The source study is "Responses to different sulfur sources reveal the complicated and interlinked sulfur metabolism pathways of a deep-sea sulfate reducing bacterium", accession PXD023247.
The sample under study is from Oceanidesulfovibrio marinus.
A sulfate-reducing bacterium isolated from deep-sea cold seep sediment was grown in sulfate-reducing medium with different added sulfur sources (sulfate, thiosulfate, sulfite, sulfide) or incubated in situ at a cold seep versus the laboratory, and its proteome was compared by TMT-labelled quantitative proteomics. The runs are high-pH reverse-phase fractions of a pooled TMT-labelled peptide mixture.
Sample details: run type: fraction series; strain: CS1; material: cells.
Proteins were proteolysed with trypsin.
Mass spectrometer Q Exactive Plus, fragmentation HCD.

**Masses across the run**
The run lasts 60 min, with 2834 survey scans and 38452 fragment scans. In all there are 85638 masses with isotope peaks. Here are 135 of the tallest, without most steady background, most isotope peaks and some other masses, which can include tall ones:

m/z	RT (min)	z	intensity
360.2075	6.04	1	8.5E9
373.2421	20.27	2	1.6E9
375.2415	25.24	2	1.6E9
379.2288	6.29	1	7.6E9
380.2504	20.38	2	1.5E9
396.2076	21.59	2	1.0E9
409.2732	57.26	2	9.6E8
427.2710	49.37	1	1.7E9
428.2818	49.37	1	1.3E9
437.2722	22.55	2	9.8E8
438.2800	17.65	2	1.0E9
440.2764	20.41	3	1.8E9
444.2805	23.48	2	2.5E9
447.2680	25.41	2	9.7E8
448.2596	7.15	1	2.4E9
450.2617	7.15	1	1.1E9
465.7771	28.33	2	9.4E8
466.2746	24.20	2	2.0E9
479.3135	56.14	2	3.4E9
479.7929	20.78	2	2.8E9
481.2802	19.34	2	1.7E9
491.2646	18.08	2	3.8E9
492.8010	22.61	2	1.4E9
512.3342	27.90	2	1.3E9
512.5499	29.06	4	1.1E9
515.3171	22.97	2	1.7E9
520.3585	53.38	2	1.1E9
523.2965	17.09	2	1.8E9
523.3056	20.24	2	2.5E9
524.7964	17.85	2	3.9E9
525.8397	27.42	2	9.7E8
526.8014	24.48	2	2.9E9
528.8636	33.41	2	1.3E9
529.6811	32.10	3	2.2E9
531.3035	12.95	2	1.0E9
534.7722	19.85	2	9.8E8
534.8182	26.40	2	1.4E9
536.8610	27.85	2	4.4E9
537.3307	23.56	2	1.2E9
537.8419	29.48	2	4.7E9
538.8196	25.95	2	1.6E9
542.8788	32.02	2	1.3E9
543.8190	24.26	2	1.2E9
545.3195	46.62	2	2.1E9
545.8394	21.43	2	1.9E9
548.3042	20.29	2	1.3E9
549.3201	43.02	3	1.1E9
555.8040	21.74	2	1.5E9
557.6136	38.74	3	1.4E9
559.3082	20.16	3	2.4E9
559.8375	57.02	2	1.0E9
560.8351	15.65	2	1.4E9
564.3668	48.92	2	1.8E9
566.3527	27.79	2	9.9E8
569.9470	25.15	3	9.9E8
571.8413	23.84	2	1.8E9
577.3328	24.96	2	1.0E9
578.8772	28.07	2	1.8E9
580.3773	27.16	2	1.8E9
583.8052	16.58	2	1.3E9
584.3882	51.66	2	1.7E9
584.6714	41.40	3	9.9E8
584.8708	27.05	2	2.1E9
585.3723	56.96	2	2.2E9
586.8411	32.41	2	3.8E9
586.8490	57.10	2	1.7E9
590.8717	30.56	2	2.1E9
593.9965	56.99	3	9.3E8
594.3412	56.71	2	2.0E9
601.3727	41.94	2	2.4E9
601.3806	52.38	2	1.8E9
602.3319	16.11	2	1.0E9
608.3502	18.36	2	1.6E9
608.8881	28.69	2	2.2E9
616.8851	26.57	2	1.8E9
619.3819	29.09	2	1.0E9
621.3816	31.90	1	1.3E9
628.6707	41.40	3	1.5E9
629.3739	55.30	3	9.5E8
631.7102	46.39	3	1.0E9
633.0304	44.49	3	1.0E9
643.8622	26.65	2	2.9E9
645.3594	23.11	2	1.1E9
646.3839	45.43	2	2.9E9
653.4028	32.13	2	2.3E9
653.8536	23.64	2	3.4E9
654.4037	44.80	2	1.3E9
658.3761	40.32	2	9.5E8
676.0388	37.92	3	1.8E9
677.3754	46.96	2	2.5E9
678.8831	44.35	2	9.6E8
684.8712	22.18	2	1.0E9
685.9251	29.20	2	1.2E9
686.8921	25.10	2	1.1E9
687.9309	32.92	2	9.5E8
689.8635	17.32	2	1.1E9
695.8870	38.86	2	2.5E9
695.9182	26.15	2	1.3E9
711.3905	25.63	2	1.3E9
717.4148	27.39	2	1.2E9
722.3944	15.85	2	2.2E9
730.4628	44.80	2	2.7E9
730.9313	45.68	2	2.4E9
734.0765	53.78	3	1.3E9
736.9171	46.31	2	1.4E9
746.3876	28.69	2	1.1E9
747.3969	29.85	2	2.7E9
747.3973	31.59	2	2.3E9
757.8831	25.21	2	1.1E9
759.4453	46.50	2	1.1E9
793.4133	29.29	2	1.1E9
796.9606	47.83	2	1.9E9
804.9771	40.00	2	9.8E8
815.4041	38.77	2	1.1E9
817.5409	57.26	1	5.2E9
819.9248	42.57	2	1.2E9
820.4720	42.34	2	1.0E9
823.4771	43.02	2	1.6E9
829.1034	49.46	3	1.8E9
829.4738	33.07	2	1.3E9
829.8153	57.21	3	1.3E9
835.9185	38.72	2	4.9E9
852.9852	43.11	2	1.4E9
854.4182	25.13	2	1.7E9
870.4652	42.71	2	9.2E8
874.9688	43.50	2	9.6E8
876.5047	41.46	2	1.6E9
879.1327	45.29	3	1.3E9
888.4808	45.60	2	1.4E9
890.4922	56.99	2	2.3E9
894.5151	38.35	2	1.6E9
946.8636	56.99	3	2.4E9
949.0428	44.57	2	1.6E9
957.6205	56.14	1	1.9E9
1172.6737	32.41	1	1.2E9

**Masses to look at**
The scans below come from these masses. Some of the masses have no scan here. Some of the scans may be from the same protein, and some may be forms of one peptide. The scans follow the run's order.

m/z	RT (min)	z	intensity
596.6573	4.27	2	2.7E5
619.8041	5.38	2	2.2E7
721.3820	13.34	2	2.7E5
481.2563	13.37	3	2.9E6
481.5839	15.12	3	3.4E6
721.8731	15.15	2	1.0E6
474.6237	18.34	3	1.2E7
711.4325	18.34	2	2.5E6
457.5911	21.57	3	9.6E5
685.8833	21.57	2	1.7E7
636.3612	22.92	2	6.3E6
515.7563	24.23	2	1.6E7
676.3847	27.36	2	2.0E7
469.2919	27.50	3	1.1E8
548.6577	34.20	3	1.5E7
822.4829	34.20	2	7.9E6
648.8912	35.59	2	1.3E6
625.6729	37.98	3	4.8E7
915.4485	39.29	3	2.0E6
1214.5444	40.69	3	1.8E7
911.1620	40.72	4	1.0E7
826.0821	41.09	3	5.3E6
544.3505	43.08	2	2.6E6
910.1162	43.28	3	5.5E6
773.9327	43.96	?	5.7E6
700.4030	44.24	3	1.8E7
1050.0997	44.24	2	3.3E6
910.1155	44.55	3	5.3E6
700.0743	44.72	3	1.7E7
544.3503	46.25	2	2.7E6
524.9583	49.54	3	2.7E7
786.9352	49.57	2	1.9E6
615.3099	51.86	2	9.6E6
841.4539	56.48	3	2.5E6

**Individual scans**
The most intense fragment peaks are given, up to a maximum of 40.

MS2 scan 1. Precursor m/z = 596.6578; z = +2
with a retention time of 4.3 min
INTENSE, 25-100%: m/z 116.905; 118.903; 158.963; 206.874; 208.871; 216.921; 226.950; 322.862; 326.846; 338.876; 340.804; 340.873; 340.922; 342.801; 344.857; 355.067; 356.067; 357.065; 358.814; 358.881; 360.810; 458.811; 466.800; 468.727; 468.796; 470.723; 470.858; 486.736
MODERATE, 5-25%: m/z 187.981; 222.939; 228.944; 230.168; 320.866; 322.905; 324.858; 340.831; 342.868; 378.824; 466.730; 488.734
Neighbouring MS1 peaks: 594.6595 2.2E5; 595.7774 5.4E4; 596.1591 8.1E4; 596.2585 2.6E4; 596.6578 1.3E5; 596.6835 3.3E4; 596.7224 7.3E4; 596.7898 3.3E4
Suggested sequence: no reliable match

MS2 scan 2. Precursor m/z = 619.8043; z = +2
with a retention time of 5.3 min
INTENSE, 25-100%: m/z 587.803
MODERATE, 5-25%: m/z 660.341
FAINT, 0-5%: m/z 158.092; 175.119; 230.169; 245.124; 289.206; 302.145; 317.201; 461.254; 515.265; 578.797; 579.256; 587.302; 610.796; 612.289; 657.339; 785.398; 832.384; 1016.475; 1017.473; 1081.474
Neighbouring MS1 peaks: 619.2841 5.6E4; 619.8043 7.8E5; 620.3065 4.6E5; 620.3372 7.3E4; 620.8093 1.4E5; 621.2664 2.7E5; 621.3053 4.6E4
Suggested sequence: [TMT6plex]-SM[Oxidation]DAAQAGSR 70%
Source protein: (4Fe-4S)-binding protein (E8L03_20465, A0ABX6NLA5), if the peptide is right
Identified fragments: y1-NH3+ (158.09), y1+ (175.12), tag ion (230.17), y2-NH3+ (245.12), a1+ (289.21), y3-NH3+ (302.15), b1+ (317.20), b3-CH4SO+ (515.27), b3+ (579.26), parent-CH4SO++ (587.80), parent-H2O++ (610.80), b5-CH4SO+ (657.34), y7+ (660.34), b6-CH4SO+ (785.40), b6-NH3+ (832.38)

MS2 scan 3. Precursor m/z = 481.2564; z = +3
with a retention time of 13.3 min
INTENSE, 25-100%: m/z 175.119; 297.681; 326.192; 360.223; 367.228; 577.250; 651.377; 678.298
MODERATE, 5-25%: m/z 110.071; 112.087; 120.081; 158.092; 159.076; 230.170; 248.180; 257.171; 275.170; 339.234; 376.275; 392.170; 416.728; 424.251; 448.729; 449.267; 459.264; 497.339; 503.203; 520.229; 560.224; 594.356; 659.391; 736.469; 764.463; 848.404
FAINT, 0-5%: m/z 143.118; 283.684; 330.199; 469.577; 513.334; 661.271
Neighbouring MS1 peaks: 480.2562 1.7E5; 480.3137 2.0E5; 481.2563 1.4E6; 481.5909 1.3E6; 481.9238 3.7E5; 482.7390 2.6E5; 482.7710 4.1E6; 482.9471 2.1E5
Suggested sequence: [TMT6plex]-HINGLTGQGC[Carbamidomethyl]R 99%
Source protein: CobW/HypB/UreG nucleotide-binding domain-containing protein (E8L03_11715, A0ABX6NH10)
Identified fragments: imm(H) (110.07), imm(R-NH3) (112.09), y1-NH3+ (158.09), internal TG (159.08), y1+ (175.12), tag ion (230.17), b3++ (297.68), b4++ (326.19), a1+ (339.23), b1+ (367.23), y3+ (392.17), b6-H2O++ (424.25), y4-NH3+ (503.20), y4+ (520.23), y5-NH3+ (560.22), y5+ (577.25), b3+ (594.36), b4+ (651.38), y6-NH3+ (661.27), y6+ (678.30), a5+ (736.47), b5+ (764.46), y8+ (848.40)

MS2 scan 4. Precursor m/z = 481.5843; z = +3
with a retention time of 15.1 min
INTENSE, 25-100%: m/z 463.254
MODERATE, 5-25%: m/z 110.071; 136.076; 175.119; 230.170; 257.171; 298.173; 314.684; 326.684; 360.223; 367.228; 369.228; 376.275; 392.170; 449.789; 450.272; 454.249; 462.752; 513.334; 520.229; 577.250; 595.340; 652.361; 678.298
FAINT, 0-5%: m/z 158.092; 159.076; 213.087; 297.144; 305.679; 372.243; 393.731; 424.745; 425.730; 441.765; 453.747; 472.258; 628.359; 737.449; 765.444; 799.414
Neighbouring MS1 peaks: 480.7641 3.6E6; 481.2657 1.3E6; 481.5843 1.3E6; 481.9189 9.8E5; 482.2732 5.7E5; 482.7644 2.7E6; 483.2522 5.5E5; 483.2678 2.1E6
Against scan 3, this peptide measures about 0.98 Da heavier. Recurring here: that scan's b1+, y1+, y3+, y4+, y5+ and y6+. Moved by the same mass, divided by the ion's charge: that scan's b3+ to 595.34, b3++ to 298.17, b4+ to 652.36, b4++ to 326.68, b5+ to 765.44.
Suggested sequence: [TMT6plex]-HIN[Deamidated]GLTGQGC[Carbamidomethyl]R 98%
Source protein: CobW/HypB/UreG nucleotide-binding domain-containing protein (E8L03_11715, A0ABX6NH10)
Identified fragments: imm(H) (110.07), y1-NH3+ (158.09), y1+ (175.12), tag ion (230.17), b3++ (298.17), b4++ (326.68), b1+ (367.23), y3+ (392.17), b6-H2O++ (424.75), b7-NH3++ (453.75), y4+ (520.23), y5+ (577.25), b3+ (595.34), b4+ (652.36), y6+ (678.30), a5+ (737.45), b5+ (765.44)

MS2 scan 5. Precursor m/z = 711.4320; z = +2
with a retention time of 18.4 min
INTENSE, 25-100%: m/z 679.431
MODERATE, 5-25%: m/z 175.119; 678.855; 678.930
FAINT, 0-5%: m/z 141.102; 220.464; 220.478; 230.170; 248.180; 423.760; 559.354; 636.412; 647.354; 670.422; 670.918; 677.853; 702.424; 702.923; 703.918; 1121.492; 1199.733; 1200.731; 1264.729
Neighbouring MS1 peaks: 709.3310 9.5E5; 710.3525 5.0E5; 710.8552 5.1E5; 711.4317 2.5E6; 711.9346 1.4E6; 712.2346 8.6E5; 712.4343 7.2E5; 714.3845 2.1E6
Suggested sequence: [TMT6plex]-K[TMT6plex]M[Oxidation]EAILSR 90%
Source protein: Phosphotransacetylase family protein (DQK91_02045, A0A6P1ZLQ5)
Identified fragments: y1+ (175.12), tag ion (230.17), y5+ (559.35), parent-CH4SO++ (679.43), parent-H2O++ (702.42), parent-NH3++ (702.92)

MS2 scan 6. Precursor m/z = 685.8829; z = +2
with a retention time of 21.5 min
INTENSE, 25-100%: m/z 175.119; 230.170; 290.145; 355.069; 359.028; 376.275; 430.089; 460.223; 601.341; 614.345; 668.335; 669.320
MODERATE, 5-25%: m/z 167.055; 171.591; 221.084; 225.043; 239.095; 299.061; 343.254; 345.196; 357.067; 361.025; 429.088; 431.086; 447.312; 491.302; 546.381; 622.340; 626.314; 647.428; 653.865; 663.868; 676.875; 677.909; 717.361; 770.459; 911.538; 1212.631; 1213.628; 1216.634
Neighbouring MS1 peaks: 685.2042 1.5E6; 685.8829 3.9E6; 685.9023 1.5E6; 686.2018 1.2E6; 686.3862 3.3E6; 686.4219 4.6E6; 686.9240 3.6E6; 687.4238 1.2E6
Suggested sequence: [TMT6plex]-DDTYTVAK[TMT6plex] 99%
Source protein: Phosphotransacetylase family protein (DQK91_02045, A0A6P1ZLQ5)
Identified fragments: tag ion (230.17), b1+ (345.20), y1+ (376.28), y2+ (447.31), b2+ (460.22), y3+ (546.38), y4+ (647.43), parent-H2O++ (676.88), y6+ (911.54)

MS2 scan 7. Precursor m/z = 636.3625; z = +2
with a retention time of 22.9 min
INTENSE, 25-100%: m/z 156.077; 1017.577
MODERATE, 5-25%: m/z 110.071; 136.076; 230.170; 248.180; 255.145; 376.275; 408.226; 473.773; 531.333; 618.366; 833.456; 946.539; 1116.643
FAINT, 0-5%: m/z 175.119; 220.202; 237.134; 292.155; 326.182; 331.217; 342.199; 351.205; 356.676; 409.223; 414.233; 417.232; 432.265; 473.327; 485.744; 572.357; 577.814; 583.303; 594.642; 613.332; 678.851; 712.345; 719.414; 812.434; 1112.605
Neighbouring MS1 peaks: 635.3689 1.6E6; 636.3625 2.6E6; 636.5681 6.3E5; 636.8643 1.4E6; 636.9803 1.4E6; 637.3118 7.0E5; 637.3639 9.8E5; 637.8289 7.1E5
Suggested sequence: [TMT6plex]-TTVSTNLAVH 99%
Source protein: (4Fe-4S)-binding protein (E8L03_20465, A0ABX6NLA5)
Identified fragments: imm(H) (110.07), y1+ (156.08), tag ion (230.17), y2-H2O+ (237.13), y2+ (255.15), y3+ (326.18), b1+ (331.22), b2+ (432.27), b3+ (531.33), b4+ (618.37), b5+ (719.41), b6+ (833.46), b7+ (946.54), b8+ (1017.58), b9+ (1116.64)

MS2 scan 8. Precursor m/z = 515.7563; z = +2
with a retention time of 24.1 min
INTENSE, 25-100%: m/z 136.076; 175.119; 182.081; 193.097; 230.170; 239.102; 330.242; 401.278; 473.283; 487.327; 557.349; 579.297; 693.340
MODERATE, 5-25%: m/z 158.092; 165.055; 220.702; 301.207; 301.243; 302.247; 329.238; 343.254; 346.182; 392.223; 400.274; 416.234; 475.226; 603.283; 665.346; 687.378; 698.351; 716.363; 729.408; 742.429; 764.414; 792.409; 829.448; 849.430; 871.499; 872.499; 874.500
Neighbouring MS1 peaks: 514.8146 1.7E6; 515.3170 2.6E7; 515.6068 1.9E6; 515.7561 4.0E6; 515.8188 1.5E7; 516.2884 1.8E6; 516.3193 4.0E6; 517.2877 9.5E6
Suggested sequence: [TMT6plex]-EGYNVGY 95%
Source protein: Phosphotransacetylase family protein (DQK91_02045, A0A6P1ZLQ5)
Identified fragments: imm(Y) (136.08), y1+ (182.08), tag ion (230.17), y2+ (239.10), b2+ (416.23), b3+ (579.30), a4+ (665.35), b4+ (693.34), a5+ (764.41), b5+ (792.41), b6+ (849.43)

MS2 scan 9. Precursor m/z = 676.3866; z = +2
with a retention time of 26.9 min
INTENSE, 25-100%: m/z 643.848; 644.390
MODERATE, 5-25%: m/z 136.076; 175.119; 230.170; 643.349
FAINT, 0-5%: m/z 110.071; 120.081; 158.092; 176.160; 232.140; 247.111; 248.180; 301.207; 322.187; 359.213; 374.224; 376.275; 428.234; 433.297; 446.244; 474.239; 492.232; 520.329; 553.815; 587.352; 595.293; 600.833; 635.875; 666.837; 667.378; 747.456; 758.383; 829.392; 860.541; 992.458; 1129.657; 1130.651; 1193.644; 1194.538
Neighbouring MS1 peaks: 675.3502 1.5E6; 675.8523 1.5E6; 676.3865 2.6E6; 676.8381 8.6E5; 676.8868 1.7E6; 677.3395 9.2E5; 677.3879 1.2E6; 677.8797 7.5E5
Suggested sequence: [TMT6plex]-M[Oxidation]DLNLSGK[TMT6plex] 90%
Source protein: SDR family oxidoreductase (DQK91_05295, A0A6P1ZL74)
Identified fragments: tag ion (230.17), y1+ (376.28), b2-CH4SO+ (428.23), y2+ (433.30), b2+ (492.23), y3+ (520.33), parent-CH4SO++ (644.39), parent-H2O++ (667.38), y5+ (747.46), y6+ (860.54)
Apparently also in the isolation window: [TMT6plex]-YSDSFYVSR, charge 2, m/z 676.84; its peaks: y1+ (175.12), b3+ (595.29), y6+ (758.38), b5+ (829.39), b6+ (992.46)

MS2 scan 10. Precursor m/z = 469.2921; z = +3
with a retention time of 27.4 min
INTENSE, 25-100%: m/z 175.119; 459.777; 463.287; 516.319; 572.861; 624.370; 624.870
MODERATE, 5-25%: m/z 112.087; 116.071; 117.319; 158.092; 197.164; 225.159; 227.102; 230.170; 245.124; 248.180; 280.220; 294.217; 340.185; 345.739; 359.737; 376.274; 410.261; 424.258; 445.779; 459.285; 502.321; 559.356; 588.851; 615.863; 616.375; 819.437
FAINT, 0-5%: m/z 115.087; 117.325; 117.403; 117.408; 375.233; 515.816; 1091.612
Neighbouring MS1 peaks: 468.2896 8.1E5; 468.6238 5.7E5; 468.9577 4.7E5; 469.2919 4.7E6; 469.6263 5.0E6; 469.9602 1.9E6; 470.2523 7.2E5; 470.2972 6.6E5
Suggested sequence: [TMT6plex]-K[TMT6plex]MEAILSR 99%
Source protein: Phosphotransacetylase family protein (DQK91_02045, A0A6P1ZLQ5)
Identified fragments: imm(R-NH3) (112.09), y1-NH3+ (158.09), y1+ (175.12), tag ion (230.17), y2-NH3+ (245.12), b1++ (294.22), b2++ (359.74), y3+ (375.23), b3++ (424.26), b4++ (459.78), parent-H2O+++ (463.29), b5++ (516.32), y5+ (559.36), b6++ (572.86), b7++ (616.38), y7+ (819.44)

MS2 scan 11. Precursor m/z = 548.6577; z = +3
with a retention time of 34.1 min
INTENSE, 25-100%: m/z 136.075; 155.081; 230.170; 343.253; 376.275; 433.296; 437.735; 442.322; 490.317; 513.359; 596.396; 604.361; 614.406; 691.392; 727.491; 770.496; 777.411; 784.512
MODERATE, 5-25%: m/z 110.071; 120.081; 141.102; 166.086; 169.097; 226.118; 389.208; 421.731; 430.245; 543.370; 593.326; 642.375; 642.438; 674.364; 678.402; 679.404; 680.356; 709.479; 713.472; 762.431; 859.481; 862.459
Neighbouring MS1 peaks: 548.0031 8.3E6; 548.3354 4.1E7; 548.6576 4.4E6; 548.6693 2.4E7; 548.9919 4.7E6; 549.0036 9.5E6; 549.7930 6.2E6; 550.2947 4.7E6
Suggested sequence: [TMT6plex]-LVTVAGPPSC[Carbamidomethyl]GK[TMT6plex] 99%
Source protein: CobW/HypB/UreG nucleotide-binding domain-containing protein (E8L03_11715, A0ABX6NH10)
Identified fragments: internal AGP (226.12), tag ion (230.17), b1+ (343.25), y1+ (376.28), y5++ (389.21), y2+ (433.30), y6++ (437.74), b2+ (442.32), b3+ (543.37), y3+ (593.33), b4+ (642.44), y4+ (680.36), b5+ (713.47), b6+ (770.50), y5+ (777.41)
Apparently also in the isolation window: [TMT6plex]-IVATIGPASNNK[TMT6plex], charge 3, m/z 548.34; its peaks: y2+ (490.32), b3+ (513.36), y3+ (604.36), b4+ (614.41), y4+ (691.39), b5+ (727.49), y5+ (762.43), b6+ (784.51), y6+ (859.48)

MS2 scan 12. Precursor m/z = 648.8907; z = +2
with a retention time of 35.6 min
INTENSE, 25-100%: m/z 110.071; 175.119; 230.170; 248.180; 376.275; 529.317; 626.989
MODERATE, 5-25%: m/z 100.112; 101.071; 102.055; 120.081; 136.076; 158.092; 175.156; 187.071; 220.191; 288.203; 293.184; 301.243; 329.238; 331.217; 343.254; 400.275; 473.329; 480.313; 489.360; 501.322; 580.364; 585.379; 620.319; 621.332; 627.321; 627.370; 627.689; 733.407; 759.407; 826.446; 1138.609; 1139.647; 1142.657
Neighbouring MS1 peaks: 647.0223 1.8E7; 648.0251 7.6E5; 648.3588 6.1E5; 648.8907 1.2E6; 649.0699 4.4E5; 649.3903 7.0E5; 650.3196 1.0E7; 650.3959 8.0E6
Suggested sequence: [TMT6plex]-TWAGYLK[TMT6plex] 90%
Source protein: Uncharacterized protein (E8L03_10690, A0ABX6NFI0)
Identified fragments: imm(Y) (136.08), tag ion (230.17), b1+ (331.22), y1+ (376.28), y2+ (489.36)

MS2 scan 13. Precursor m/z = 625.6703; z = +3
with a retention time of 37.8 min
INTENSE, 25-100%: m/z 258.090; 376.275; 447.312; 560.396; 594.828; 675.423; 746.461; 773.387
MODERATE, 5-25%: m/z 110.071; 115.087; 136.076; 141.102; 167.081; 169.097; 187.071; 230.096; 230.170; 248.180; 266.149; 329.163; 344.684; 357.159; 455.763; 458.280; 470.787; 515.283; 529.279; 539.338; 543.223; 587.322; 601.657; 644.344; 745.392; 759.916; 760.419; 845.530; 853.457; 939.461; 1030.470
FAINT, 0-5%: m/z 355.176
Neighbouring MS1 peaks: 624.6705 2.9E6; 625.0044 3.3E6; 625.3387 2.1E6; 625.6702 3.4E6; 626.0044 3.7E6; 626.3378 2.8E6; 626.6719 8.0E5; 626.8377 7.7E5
Suggested sequence: [TMT6plex]-DIEGEPC[Carbamidomethyl]VADLAK[TMT6plex] 99%
Source protein: DNA translocase FtsK (E8L03_03770, A0ABX6NES4)
Identified fragments: internal EG (187.07), internal PC[Carbamidomethyl]-CO (230.10), tag ion (230.17), internal PC[Carbamidomethyl] (258.09), internal PC[Carbamidomethyl]V (357.16), y1+ (376.28), y2+ (447.31), b2+ (458.28), internal PC[Carbamidomethyl]VAD (543.22), y3+ (560.40), b3+ (587.32), b4+ (644.34), y4+ (675.42), a5+ (745.39), y5+ (746.46), b5+ (773.39), y6+ (845.53), b7+ (1030.47)

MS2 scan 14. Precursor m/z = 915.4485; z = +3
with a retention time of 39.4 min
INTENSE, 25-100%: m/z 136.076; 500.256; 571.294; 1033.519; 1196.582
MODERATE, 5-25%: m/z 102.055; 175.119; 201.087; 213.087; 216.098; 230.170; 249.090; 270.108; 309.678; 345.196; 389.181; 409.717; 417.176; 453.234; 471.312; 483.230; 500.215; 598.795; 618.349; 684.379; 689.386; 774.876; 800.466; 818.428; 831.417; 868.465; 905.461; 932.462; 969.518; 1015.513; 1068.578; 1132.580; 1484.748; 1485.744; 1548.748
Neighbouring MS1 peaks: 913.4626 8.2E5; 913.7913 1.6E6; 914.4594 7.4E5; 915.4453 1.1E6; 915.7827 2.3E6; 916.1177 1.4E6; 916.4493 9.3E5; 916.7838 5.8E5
Suggested sequence: [TMT6plex]-QLM[Oxidation]AESQYPDGFTVTM[Oxidation]IAPNNR 99%
Source protein: ABC transporter substrate-binding protein (DQK91_19555, A0A6P1ZEQ2)
Identified fragments: imm(E) (102.06), imm(Y) (136.08), y1+ (175.12), internal AE (201.09), internal PD (213.09), internal SQ (216.10), tag ion (230.17), internal TM[Oxidation] (249.09), internal PDG (270.11), internal QYP (389.18), internal PDGF (417.18), b2+ (471.31), y4-NH3+ (483.23), y4+ (500.26), y5+ (571.29), b3+ (618.35), y6+ (684.38), b4+ (689.39), y14++ (774.88), b5+ (818.43), y7+ (831.42), y8-CH4SO+ (868.47), b6+ (905.46), y8+ (932.46), b7-CH4SO+ (969.52), b7-H2O+ (1015.51), b7+ (1033.52), y10-CH4SO+ (1068.58), y10+ (1132.58), b8+ (1196.58), y14-CH4SO+ (1484.75), y14-CH4SO+ isotope (1485.74), y14+ (1548.75)

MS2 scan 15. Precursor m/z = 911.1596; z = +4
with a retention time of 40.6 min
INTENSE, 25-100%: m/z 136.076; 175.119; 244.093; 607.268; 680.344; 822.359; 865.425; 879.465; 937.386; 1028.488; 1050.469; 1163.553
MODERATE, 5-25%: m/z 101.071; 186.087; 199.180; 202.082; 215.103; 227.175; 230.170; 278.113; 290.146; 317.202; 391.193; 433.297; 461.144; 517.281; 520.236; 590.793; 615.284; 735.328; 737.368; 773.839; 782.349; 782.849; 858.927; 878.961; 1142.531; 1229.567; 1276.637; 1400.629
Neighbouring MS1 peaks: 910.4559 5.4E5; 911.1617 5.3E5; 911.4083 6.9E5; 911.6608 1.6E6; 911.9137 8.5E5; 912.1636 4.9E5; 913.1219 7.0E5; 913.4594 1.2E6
Suggested sequence: [TMT6plex]-ETGYGQYNSGNYC[Carbamidomethyl]NADVDQIILDSQSETDR 99%
Source protein: ABC transporter substrate-binding protein (DQK91_19555, A0A6P1ZEQ2)
Identified fragments: imm(Q) (101.07), imm(Y) (136.08), y1+ (175.12), internal GQ (186.09), internal II-CO (199.18), internal NS (202.08), internal DV (215.10), internal II (227.18), tag ion (230.17), internal DQ (244.09), internal YN (278.11), y2+ (290.15), y3+ (391.19), internal C[Carbamidomethyl]NAD (461.14), b3+ (517.28), y4+ (520.24), y5+ (607.27), b4+ (680.34), y6+ (735.33), b5+ (737.37), y7+ (822.36), b6+ (865.43), y8+ (937.39), b7+ (1028.49), y9+ (1050.47), b8+ (1142.53), y10+ (1163.55), b9+ (1229.57), y11+ (1276.64), b11+ (1400.63)

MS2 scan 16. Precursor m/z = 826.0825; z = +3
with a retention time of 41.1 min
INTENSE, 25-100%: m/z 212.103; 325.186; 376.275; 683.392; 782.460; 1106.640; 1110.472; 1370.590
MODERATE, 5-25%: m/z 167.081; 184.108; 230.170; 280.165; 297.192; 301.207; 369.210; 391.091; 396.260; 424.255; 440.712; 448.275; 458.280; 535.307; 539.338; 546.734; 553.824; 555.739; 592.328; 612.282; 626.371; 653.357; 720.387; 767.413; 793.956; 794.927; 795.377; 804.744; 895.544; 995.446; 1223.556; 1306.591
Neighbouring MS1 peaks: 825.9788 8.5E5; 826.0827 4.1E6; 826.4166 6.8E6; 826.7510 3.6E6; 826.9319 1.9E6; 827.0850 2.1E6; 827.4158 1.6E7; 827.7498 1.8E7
Suggested sequence: [TMT6plex]-AFSGQC[Carbamidomethyl]DDLM[Oxidation]PNIVGSYK[TMT6plex] 99%
Source protein: Phosphotransacetylase family protein (DQK91_02045, A0A6P1ZLQ5)
Identified fragments: internal PN-CO (184.11), internal PN (212.10), tag ion (230.17), b1+ (301.21), internal PNI (325.19), y1+ (376.28), internal C[Carbamidomethyl]DD (391.09), internal PNIV (424.26), b2+ (448.28), b3+ (535.31), y2+ (539.34), y8++ (553.82), b4+ (592.33), y3+ (626.37), y4+ (683.39), b5+ (720.39), y5+ (782.46), parent-CH4SO+++ (804.74), y6+ (895.54), b7+ (995.45), y8+ (1106.64), b8+ (1110.47), b9+ (1223.56), b10-CH4SO+ (1306.59), b10+ (1370.59)

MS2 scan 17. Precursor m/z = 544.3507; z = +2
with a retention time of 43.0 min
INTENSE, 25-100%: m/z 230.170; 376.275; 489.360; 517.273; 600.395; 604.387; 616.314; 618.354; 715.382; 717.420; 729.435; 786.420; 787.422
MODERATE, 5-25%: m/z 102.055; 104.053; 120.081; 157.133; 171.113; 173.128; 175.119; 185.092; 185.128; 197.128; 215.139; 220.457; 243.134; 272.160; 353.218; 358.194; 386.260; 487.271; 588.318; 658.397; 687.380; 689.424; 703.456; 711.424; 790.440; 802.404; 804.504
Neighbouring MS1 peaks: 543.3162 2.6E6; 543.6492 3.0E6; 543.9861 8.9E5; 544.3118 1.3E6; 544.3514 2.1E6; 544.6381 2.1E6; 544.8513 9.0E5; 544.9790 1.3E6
Suggested sequence: IGITVDLK[TMT6plex] 99%
Source protein: ABC transporter substrate-binding protein (DQK91_19555, A0A6P1ZEQ2)
Identified fragments: b2+ (171.11), tag ion (230.17), internal GIT (272.16), y1+ (376.28), y2+ (489.36), y3+ (604.39), y4+ (703.46), y5+ (804.50)

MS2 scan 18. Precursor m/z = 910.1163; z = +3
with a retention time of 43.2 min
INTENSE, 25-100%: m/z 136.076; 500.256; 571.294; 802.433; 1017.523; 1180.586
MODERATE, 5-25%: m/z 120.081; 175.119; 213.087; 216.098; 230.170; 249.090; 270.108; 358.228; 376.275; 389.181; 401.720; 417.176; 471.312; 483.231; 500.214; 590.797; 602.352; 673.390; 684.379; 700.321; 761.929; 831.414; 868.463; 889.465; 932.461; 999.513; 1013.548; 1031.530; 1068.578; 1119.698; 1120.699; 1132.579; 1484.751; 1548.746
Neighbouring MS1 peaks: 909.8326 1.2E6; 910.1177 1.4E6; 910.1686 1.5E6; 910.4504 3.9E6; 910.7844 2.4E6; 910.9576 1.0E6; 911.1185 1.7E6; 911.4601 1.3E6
Against scan 14, the neutral mass is about 16.00 Da lighter. Shared peaks include scan 14's y1+, y4+, y5+, y6+, y7+, y8+, y10+ and y14+. Moved by the same mass: that scan's b3+ to 602.35, b4+ to 673.39, b5+ to 802.43, b6+ to 889.47, b7+ to 1017.52.
Suggested sequence: [TMT6plex]-QLMAESQYPDGFTVTM[Oxidation]IAPNNR 99%
Source protein: ABC transporter substrate-binding protein (DQK91_19555, A0A6P1ZEQ2)
Identified fragments: imm(F) (120.08), imm(Y) (136.08), y1+ (175.12), internal PD (213.09), internal SQ (216.10), tag ion (230.17), internal TM[Oxidation] (249.09), internal PDG (270.11), b1+ (358.23), internal QYP (389.18), internal PDGF (417.18), b2+ (471.31), y4-NH3+ (483.23), y4+ (500.26), y5+ (571.29), b3+ (602.35), b4+ (673.39), y6+ (684.38), b5+ (802.43), y7+ (831.41), y8-CH4SO+ (868.46), b6+ (889.47), y8+ (932.46), b7-H2O+ (999.51), b7+ (1017.52), y9+ (1031.53), y10-CH4SO+ (1068.58), y10+ (1132.58), b8+ (1180.59), y14-CH4SO+ (1484.75), y14+ (1548.75)

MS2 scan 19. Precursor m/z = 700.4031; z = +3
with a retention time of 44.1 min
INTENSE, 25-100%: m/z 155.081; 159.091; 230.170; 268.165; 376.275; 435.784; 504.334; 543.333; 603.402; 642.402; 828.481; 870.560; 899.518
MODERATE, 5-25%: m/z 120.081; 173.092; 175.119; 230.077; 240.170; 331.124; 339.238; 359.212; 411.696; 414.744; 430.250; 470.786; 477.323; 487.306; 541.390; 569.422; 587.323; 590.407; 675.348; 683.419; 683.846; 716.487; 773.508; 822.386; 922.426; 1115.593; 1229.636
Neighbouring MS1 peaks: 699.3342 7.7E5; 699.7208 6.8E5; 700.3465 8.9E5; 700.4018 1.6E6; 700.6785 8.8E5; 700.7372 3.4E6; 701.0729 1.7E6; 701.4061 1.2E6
Suggested sequence: [TMT6plex]-EAIVWATN[Deamidated]NPGIVQK[TMT6plex] 80%; alternatively [TMT6plex]-EAIVWATNN[Deamidated]PGIVQK[TMT6plex] 15%
The site of the modification is ambiguous.
Source protein: ABC transporter substrate-binding protein (DQK91_19555, A0A6P1ZEQ2)
Identified fragments for the leading candidate: internal PG (155.08), imm(W) (159.09), internal AT (173.09), internal N[Deamidated]N (230.08), tag ion (230.17), internal PGI (268.17), internal TN[Deamidated]N (331.12), b1+ (359.21), y1+ (376.28), b2+ (430.25), y6++ (435.78), y2-NH3+ (487.31), y2+ (504.33), b3+ (543.33), y3+ (603.40), b4+ (642.40), y4+ (716.49), y5+ (773.51), b5+ (828.48), y6+ (870.56), b6+ (899.52), b8+ (1115.59), b9+ (1229.64)

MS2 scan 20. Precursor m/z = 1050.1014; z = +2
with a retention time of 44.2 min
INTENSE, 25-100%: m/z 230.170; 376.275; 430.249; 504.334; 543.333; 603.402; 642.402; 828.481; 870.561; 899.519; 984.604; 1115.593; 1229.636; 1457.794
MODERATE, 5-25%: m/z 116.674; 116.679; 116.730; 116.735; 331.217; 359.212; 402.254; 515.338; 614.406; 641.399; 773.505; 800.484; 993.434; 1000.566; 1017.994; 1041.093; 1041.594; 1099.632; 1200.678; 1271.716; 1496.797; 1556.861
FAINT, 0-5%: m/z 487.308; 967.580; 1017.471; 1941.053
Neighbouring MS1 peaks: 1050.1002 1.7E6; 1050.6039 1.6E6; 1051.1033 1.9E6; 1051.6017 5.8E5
Suggested sequence: [TMT6plex]-EAIVWATN[Deamidated]NPGIVQK[TMT6plex] 99%
Source protein: ABC transporter substrate-binding protein (DQK91_19555, A0A6P1ZEQ2)
Identified fragments: tag ion (230.17), a1+ (331.22), b1+ (359.21), y1+ (376.28), a2+ (402.25), b2+ (430.25), y2-NH3+ (487.31), y2+ (504.33), a3+ (515.34), b3+ (543.33), y3+ (603.40), a4+ (614.41), b4+ (642.40), y5+ (773.51), a5+ (800.48), b5+ (828.48), y6+ (870.56), b6+ (899.52), y7-NH3+ (967.58), y7+ (984.60), b7+ (1000.57), parent-H2O++ (1041.09), parent-NH3++ (1041.59), y8+ (1099.63), b8+ (1115.59), y9+ (1200.68), b9+ (1229.64), y10+ (1271.72), y11+ (1457.79), b12+ (1496.80), y12+ (1556.86)

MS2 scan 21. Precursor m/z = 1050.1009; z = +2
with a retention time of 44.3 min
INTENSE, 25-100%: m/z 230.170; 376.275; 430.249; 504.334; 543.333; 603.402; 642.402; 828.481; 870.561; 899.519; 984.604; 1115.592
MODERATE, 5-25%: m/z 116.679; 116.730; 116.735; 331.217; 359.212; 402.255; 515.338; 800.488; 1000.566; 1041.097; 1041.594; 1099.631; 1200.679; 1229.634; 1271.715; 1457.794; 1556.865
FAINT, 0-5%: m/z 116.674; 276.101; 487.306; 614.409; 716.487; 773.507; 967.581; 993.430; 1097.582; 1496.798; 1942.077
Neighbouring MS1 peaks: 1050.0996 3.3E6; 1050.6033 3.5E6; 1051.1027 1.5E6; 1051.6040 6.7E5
The same precursor as scan 20 and at about the same time. Recurring here: that scan's y5+, y6+, y7+, y8+, y9+, y10+, y11+ and y12+.
Suggested sequence: [TMT6plex]-EAIVWATN[Deamidated]NPGIVQK[TMT6plex] 99%
Source protein: ABC transporter substrate-binding protein (DQK91_19555, A0A6P1ZEQ2)
Identified fragments: tag ion (230.17), a1+ (331.22), b1+ (359.21), y1+ (376.28), a2+ (402.26), b2+ (430.25), y2-NH3+ (487.31), y2+ (504.33), a3+ (515.34), b3+ (543.33), y3+ (603.40), a4+ (614.41), b4+ (642.40), y4+ (716.49), y5+ (773.51), a5+ (800.49), b5+ (828.48), y6+ (870.56), b6+ (899.52), y7-NH3+ (967.58), y7+ (984.60), b7+ (1000.57), parent-H2O++ (1041.10), parent-NH3++ (1041.59), b8-H2O+ (1097.58), y8+ (1099.63), b8+ (1115.59), y9+ (1200.68), b9+ (1229.63), y10+ (1271.72), y11+ (1457.79), b12+ (1496.80), y12+ (1556.87)

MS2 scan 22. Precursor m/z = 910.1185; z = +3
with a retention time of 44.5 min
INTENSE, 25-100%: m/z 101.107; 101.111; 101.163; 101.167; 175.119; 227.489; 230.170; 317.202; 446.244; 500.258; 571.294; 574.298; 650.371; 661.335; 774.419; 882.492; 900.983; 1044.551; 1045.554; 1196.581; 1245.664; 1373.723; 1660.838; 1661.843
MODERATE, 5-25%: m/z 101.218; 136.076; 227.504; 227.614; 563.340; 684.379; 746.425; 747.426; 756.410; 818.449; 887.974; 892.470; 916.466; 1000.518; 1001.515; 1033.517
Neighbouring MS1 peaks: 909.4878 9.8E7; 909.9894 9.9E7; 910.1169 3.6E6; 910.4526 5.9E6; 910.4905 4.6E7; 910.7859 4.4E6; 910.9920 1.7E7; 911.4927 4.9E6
Same precursor as scan 18. A modification may sit on another residue here, which would move the fragments between the two sites. Shared peaks include scan 18's y1+, y4+, y5+ and y6+.
Suggested sequence: [TMT6plex]-QLM[Oxidation]AESQYPDGFTVTMIAPNNR 90%
Source protein: ABC transporter substrate-binding protein (DQK91_19555, A0A6P1ZEQ2)
Identified fragments: imm(Y) (136.08), y1+ (175.12), tag ion (230.17), y4+ (500.26), y5+ (571.29), y6+ (684.38), y8+ (916.47), b7+ (1033.52), b8+ (1196.58)
Apparently also in the isolation window: [TMT6plex]-SEQSIPELMQTIGR, charge 2, m/z 909.49; its peaks: b2+ (446.24), b4+ (661.34), b5+ (774.42), y7+ (818.45), b7+ (1000.52), y9+ (1044.55)

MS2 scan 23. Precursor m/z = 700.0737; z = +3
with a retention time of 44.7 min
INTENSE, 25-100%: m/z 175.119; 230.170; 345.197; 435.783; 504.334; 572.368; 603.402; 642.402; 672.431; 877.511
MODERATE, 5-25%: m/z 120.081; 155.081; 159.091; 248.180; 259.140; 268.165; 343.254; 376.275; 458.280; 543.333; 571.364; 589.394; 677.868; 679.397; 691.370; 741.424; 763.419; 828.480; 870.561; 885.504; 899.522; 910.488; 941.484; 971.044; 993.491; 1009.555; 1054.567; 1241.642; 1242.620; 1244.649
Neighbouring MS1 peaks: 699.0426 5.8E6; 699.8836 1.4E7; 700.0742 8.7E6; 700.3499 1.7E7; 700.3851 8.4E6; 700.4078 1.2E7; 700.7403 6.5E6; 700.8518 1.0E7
Against scan 21, the neutral mass is about 0.99 Da lighter. Recurring here: scan 21's b3+, b4+, b5+, b6+, y1+, y2+, y3+ and y6+.
Suggested sequence: [TMT6plex]-EAIVWATNNPGIVQK[TMT6plex] 99%
Source protein: ABC transporter substrate-binding protein (DQK91_19555, A0A6P1ZEQ2)
Identified fragments: imm(W) (159.09), tag ion (230.17), internal PGI (268.17), y1+ (376.28), y6++ (435.78), y2+ (504.33), b3+ (543.33), y3+ (603.40), b4+ (642.40), b5+ (828.48), y6+ (870.56), b6+ (899.52)
Apparently also in the isolation window: [TMT6plex]-DLTGFFVNTR, charge 2, m/z 699.88; its peaks: y1+ (175.12), b2+ (458.28), b5+ (763.42), b6+ (910.49), y8+ (941.48), b7+ (1009.56), y9+ (1054.57)

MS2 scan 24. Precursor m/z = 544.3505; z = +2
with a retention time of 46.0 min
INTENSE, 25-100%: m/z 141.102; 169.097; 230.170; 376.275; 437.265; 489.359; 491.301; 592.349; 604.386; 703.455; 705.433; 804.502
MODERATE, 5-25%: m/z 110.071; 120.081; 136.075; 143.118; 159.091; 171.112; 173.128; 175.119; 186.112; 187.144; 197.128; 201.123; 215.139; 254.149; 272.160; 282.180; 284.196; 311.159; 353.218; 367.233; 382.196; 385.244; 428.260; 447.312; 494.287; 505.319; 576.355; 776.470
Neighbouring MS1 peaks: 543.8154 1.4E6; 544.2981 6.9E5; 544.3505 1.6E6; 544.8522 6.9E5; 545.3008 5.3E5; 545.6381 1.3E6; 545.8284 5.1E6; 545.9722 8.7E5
Same precursor as scan 17, but 3 min later. Shared peaks include that scan's b2+, y1+, y2+, y3+, y4+ and y5+.
Suggested sequence: IGITVDLK[TMT6plex] 99%
Source protein: ABC transporter substrate-binding protein (DQK91_19555, A0A6P1ZEQ2)
Identified fragments: a2+ (143.12), b2+ (171.11), tag ion (230.17), internal GIT-H2O (254.15), internal GIT (272.16), b3+ (284.20), b4-H2O+ (367.23), y1+ (376.28), b4+ (385.24), y2+ (489.36), y3+ (604.39), y4+ (703.46), y5+ (804.50)

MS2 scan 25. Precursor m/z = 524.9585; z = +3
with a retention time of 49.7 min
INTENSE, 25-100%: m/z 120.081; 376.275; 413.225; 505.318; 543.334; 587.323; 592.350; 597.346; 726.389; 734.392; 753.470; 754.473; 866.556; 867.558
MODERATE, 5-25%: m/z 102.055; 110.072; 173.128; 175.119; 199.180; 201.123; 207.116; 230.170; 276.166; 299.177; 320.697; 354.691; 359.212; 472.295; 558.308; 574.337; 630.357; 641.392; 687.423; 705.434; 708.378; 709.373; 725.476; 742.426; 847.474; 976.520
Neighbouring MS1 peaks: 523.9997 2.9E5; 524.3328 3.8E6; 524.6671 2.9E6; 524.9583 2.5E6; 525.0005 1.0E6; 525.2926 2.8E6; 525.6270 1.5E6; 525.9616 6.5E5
Suggested sequence: [TMT6plex]-IEDFIEALHTR 99%
Source protein: Uncharacterized protein (E8L03_10690, A0ABX6NFI0)
Identified fragments: imm(E) (102.06), imm(H) (110.07), imm(F) (120.08), y1+ (175.12), y3++ (207.12), tag ion (230.17), y2+ (276.17), y5++ (299.18), y6-H2O++ (354.69), y3+ (413.23), b2+ (472.30), b3+ (587.32), y5+ (597.35), y6-H2O+ (708.38), y6+ (726.39), b4+ (734.39), b5+ (847.47), b6+ (976.52)

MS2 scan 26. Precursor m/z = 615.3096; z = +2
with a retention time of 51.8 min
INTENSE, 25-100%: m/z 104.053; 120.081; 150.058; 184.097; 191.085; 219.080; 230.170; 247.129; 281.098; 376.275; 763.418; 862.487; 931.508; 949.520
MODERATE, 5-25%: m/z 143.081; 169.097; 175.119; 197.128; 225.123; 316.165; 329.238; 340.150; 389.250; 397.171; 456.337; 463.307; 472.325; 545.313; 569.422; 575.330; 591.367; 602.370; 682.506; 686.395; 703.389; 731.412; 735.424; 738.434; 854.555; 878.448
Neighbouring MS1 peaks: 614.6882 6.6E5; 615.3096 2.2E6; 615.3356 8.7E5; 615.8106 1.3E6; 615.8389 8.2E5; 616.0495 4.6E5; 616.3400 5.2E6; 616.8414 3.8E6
Suggested sequence: [TMT6plex]-VSEAFVSMM 99%
Source protein: ABC transporter substrate-binding protein (DQK91_19555, A0A6P1ZEQ2)
Identified fragments: imm(M) (104.05), imm(F) (120.08), y1+ (150.06), internal SM-CO (191.09), internal SM (219.08), tag ion (230.17), y2+ (281.10), b1+ (329.24), b3+ (545.31), a5+ (735.42), b5+ (763.42), b6+ (862.49), b7-H2O+ (931.51), b7+ (949.52)

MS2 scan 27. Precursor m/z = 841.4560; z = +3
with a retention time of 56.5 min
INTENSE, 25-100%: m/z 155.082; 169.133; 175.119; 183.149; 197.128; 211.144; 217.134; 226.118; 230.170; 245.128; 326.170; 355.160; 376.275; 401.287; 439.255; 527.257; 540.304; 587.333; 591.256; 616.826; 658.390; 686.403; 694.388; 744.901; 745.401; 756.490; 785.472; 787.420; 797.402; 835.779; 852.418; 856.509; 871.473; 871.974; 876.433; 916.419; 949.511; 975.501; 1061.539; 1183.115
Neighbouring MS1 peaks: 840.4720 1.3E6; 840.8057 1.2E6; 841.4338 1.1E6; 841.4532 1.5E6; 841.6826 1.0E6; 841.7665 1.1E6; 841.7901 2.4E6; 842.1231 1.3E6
Suggested sequence: no peptide assigned

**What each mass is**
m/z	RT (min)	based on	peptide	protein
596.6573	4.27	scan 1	unassigned	-
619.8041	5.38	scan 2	[TMT6plex]-SM[Oxidation]DAAQAGSR (uncertain)	(4Fe-4S)-binding protein (A0ABX6NLA5), if the peptide is right
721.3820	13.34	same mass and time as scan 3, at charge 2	[TMT6plex]-HINGLTGQGC[Carbamidomethyl]R	CobW/HypB/UreG nucleotide-binding domain-containing protein (A0ABX6NH10)
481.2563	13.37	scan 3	[TMT6plex]-HINGLTGQGC[Carbamidomethyl]R	CobW/HypB/UreG nucleotide-binding domain-containing protein (A0ABX6NH10)
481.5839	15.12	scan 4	[TMT6plex]-HIN[Deamidated]GLTGQGC[Carbamidomethyl]R	CobW/HypB/UreG nucleotide-binding domain-containing protein (A0ABX6NH10)
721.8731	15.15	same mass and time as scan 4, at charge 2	[TMT6plex]-HIN[Deamidated]GLTGQGC[Carbamidomethyl]R	CobW/HypB/UreG nucleotide-binding domain-containing protein (A0ABX6NH10)
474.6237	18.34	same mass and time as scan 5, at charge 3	[TMT6plex]-K[TMT6plex]M[Oxidation]EAILSR	Phosphotransacetylase family protein (A0A6P1ZLQ5)
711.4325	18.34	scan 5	[TMT6plex]-K[TMT6plex]M[Oxidation]EAILSR	Phosphotransacetylase family protein (A0A6P1ZLQ5)
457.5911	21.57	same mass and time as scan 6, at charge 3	[TMT6plex]-DDTYTVAK[TMT6plex]	Phosphotransacetylase family protein (A0A6P1ZLQ5)
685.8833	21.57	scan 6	[TMT6plex]-DDTYTVAK[TMT6plex]	Phosphotransacetylase family protein (A0A6P1ZLQ5)
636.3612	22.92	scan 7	[TMT6plex]-TTVSTNLAVH	(4Fe-4S)-binding protein (A0ABX6NLA5)
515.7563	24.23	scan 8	[TMT6plex]-EGYNVGY	Phosphotransacetylase family protein (A0A6P1ZLQ5)
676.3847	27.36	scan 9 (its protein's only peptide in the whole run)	[TMT6plex]-M[Oxidation]DLNLSGK[TMT6plex]	SDR family oxidoreductase (A0A6P1ZL74) (rests on one peptide)
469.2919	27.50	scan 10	[TMT6plex]-K[TMT6plex]MEAILSR	Phosphotransacetylase family protein (A0A6P1ZLQ5)
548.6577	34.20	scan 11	[TMT6plex]-LVTVAGPPSC[Carbamidomethyl]GK[TMT6plex]	CobW/HypB/UreG nucleotide-binding domain-containing protein (A0ABX6NH10)
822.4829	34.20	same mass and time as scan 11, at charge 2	[TMT6plex]-LVTVAGPPSC[Carbamidomethyl]GK[TMT6plex]	CobW/HypB/UreG nucleotide-binding domain-containing protein (A0ABX6NH10)
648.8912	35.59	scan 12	[TMT6plex]-TWAGYLK[TMT6plex]	Uncharacterized protein (A0ABX6NFI0)
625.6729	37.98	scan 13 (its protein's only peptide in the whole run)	[TMT6plex]-DIEGEPC[Carbamidomethyl]VADLAK[TMT6plex]	DNA translocase FtsK (A0ABX6NES4) (rests on one peptide)
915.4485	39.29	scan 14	[TMT6plex]-QLM[Oxidation]AESQYPDGFTVTM[Oxidation]IAPNNR	ABC transporter substrate-binding protein (A0A6P1ZEQ2)
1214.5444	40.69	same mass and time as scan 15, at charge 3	[TMT6plex]-ETGYGQYNSGNYC[Carbamidomethyl]NADVDQIILDSQSETDR	ABC transporter substrate-binding protein (A0A6P1ZEQ2)
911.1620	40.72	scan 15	[TMT6plex]-ETGYGQYNSGNYC[Carbamidomethyl]NADVDQIILDSQSETDR	ABC transporter substrate-binding protein (A0A6P1ZEQ2)
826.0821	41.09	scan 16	[TMT6plex]-AFSGQC[Carbamidomethyl]DDLM[Oxidation]PNIVGSYK[TMT6plex]	Phosphotransacetylase family protein (A0A6P1ZLQ5)
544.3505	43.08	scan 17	IGITVDLK[TMT6plex]	ABC transporter substrate-binding protein (A0A6P1ZEQ2)
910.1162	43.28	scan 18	[TMT6plex]-QLMAESQYPDGFTVTM[Oxidation]IAPNNR	ABC transporter substrate-binding protein (A0A6P1ZEQ2)
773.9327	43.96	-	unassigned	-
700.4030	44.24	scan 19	[TMT6plex]-EAIVWATN[Deamidated]NPGIVQK[TMT6plex] (site uncertain)	ABC transporter substrate-binding protein (A0A6P1ZEQ2)
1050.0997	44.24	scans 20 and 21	[TMT6plex]-EAIVWATN[Deamidated]NPGIVQK[TMT6plex]	ABC transporter substrate-binding protein (A0A6P1ZEQ2)
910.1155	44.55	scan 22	[TMT6plex]-QLM[Oxidation]AESQYPDGFTVTMIAPNNR	ABC transporter substrate-binding protein (A0A6P1ZEQ2)
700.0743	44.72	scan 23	[TMT6plex]-EAIVWATNNPGIVQK[TMT6plex]	ABC transporter substrate-binding protein (A0A6P1ZEQ2)
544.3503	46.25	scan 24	IGITVDLK[TMT6plex]	ABC transporter substrate-binding protein (A0A6P1ZEQ2)
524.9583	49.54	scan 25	[TMT6plex]-IEDFIEALHTR	Uncharacterized protein (A0ABX6NFI0)
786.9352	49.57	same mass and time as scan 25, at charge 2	[TMT6plex]-IEDFIEALHTR	Uncharacterized protein (A0ABX6NFI0)
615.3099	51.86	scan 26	[TMT6plex]-VSEAFVSMM	ABC transporter substrate-binding protein (A0A6P1ZEQ2)
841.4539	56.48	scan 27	unassigned	-

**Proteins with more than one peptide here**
- Scans 3, 4 and 11: 2 peptides of CobW/HypB/UreG nucleotide-binding domain-containing protein (E8L03_11715, A0ABX6NH10). These scans cover residues 3-14 and 165-175 of its 233 residues.
- Scans 5, 6, 8, 10 and 16: 4 peptides of Phosphotransacetylase family protein (DQK91_02045, A0A6P1ZLQ5). These scans cover residues 30-36, 85-102 and 308-323 of its 354 residues.
- Scans 12 and 25: 2 peptides of Uncharacterized protein (E8L03_10690, A0ABX6NFI0). These scans cover residues 9-19 and 117-123 of its 191 residues.
- Scans 14, 15, 17, 18, 19, 20, 21, 22, 23, 24 and 26: 5 peptides of ABC transporter substrate-binding protein (DQK91_19555, A0A6P1ZEQ2). These scans cover residues 292-306, 341-362, 369-377, 380-387 and 431-460 of its 516 residues.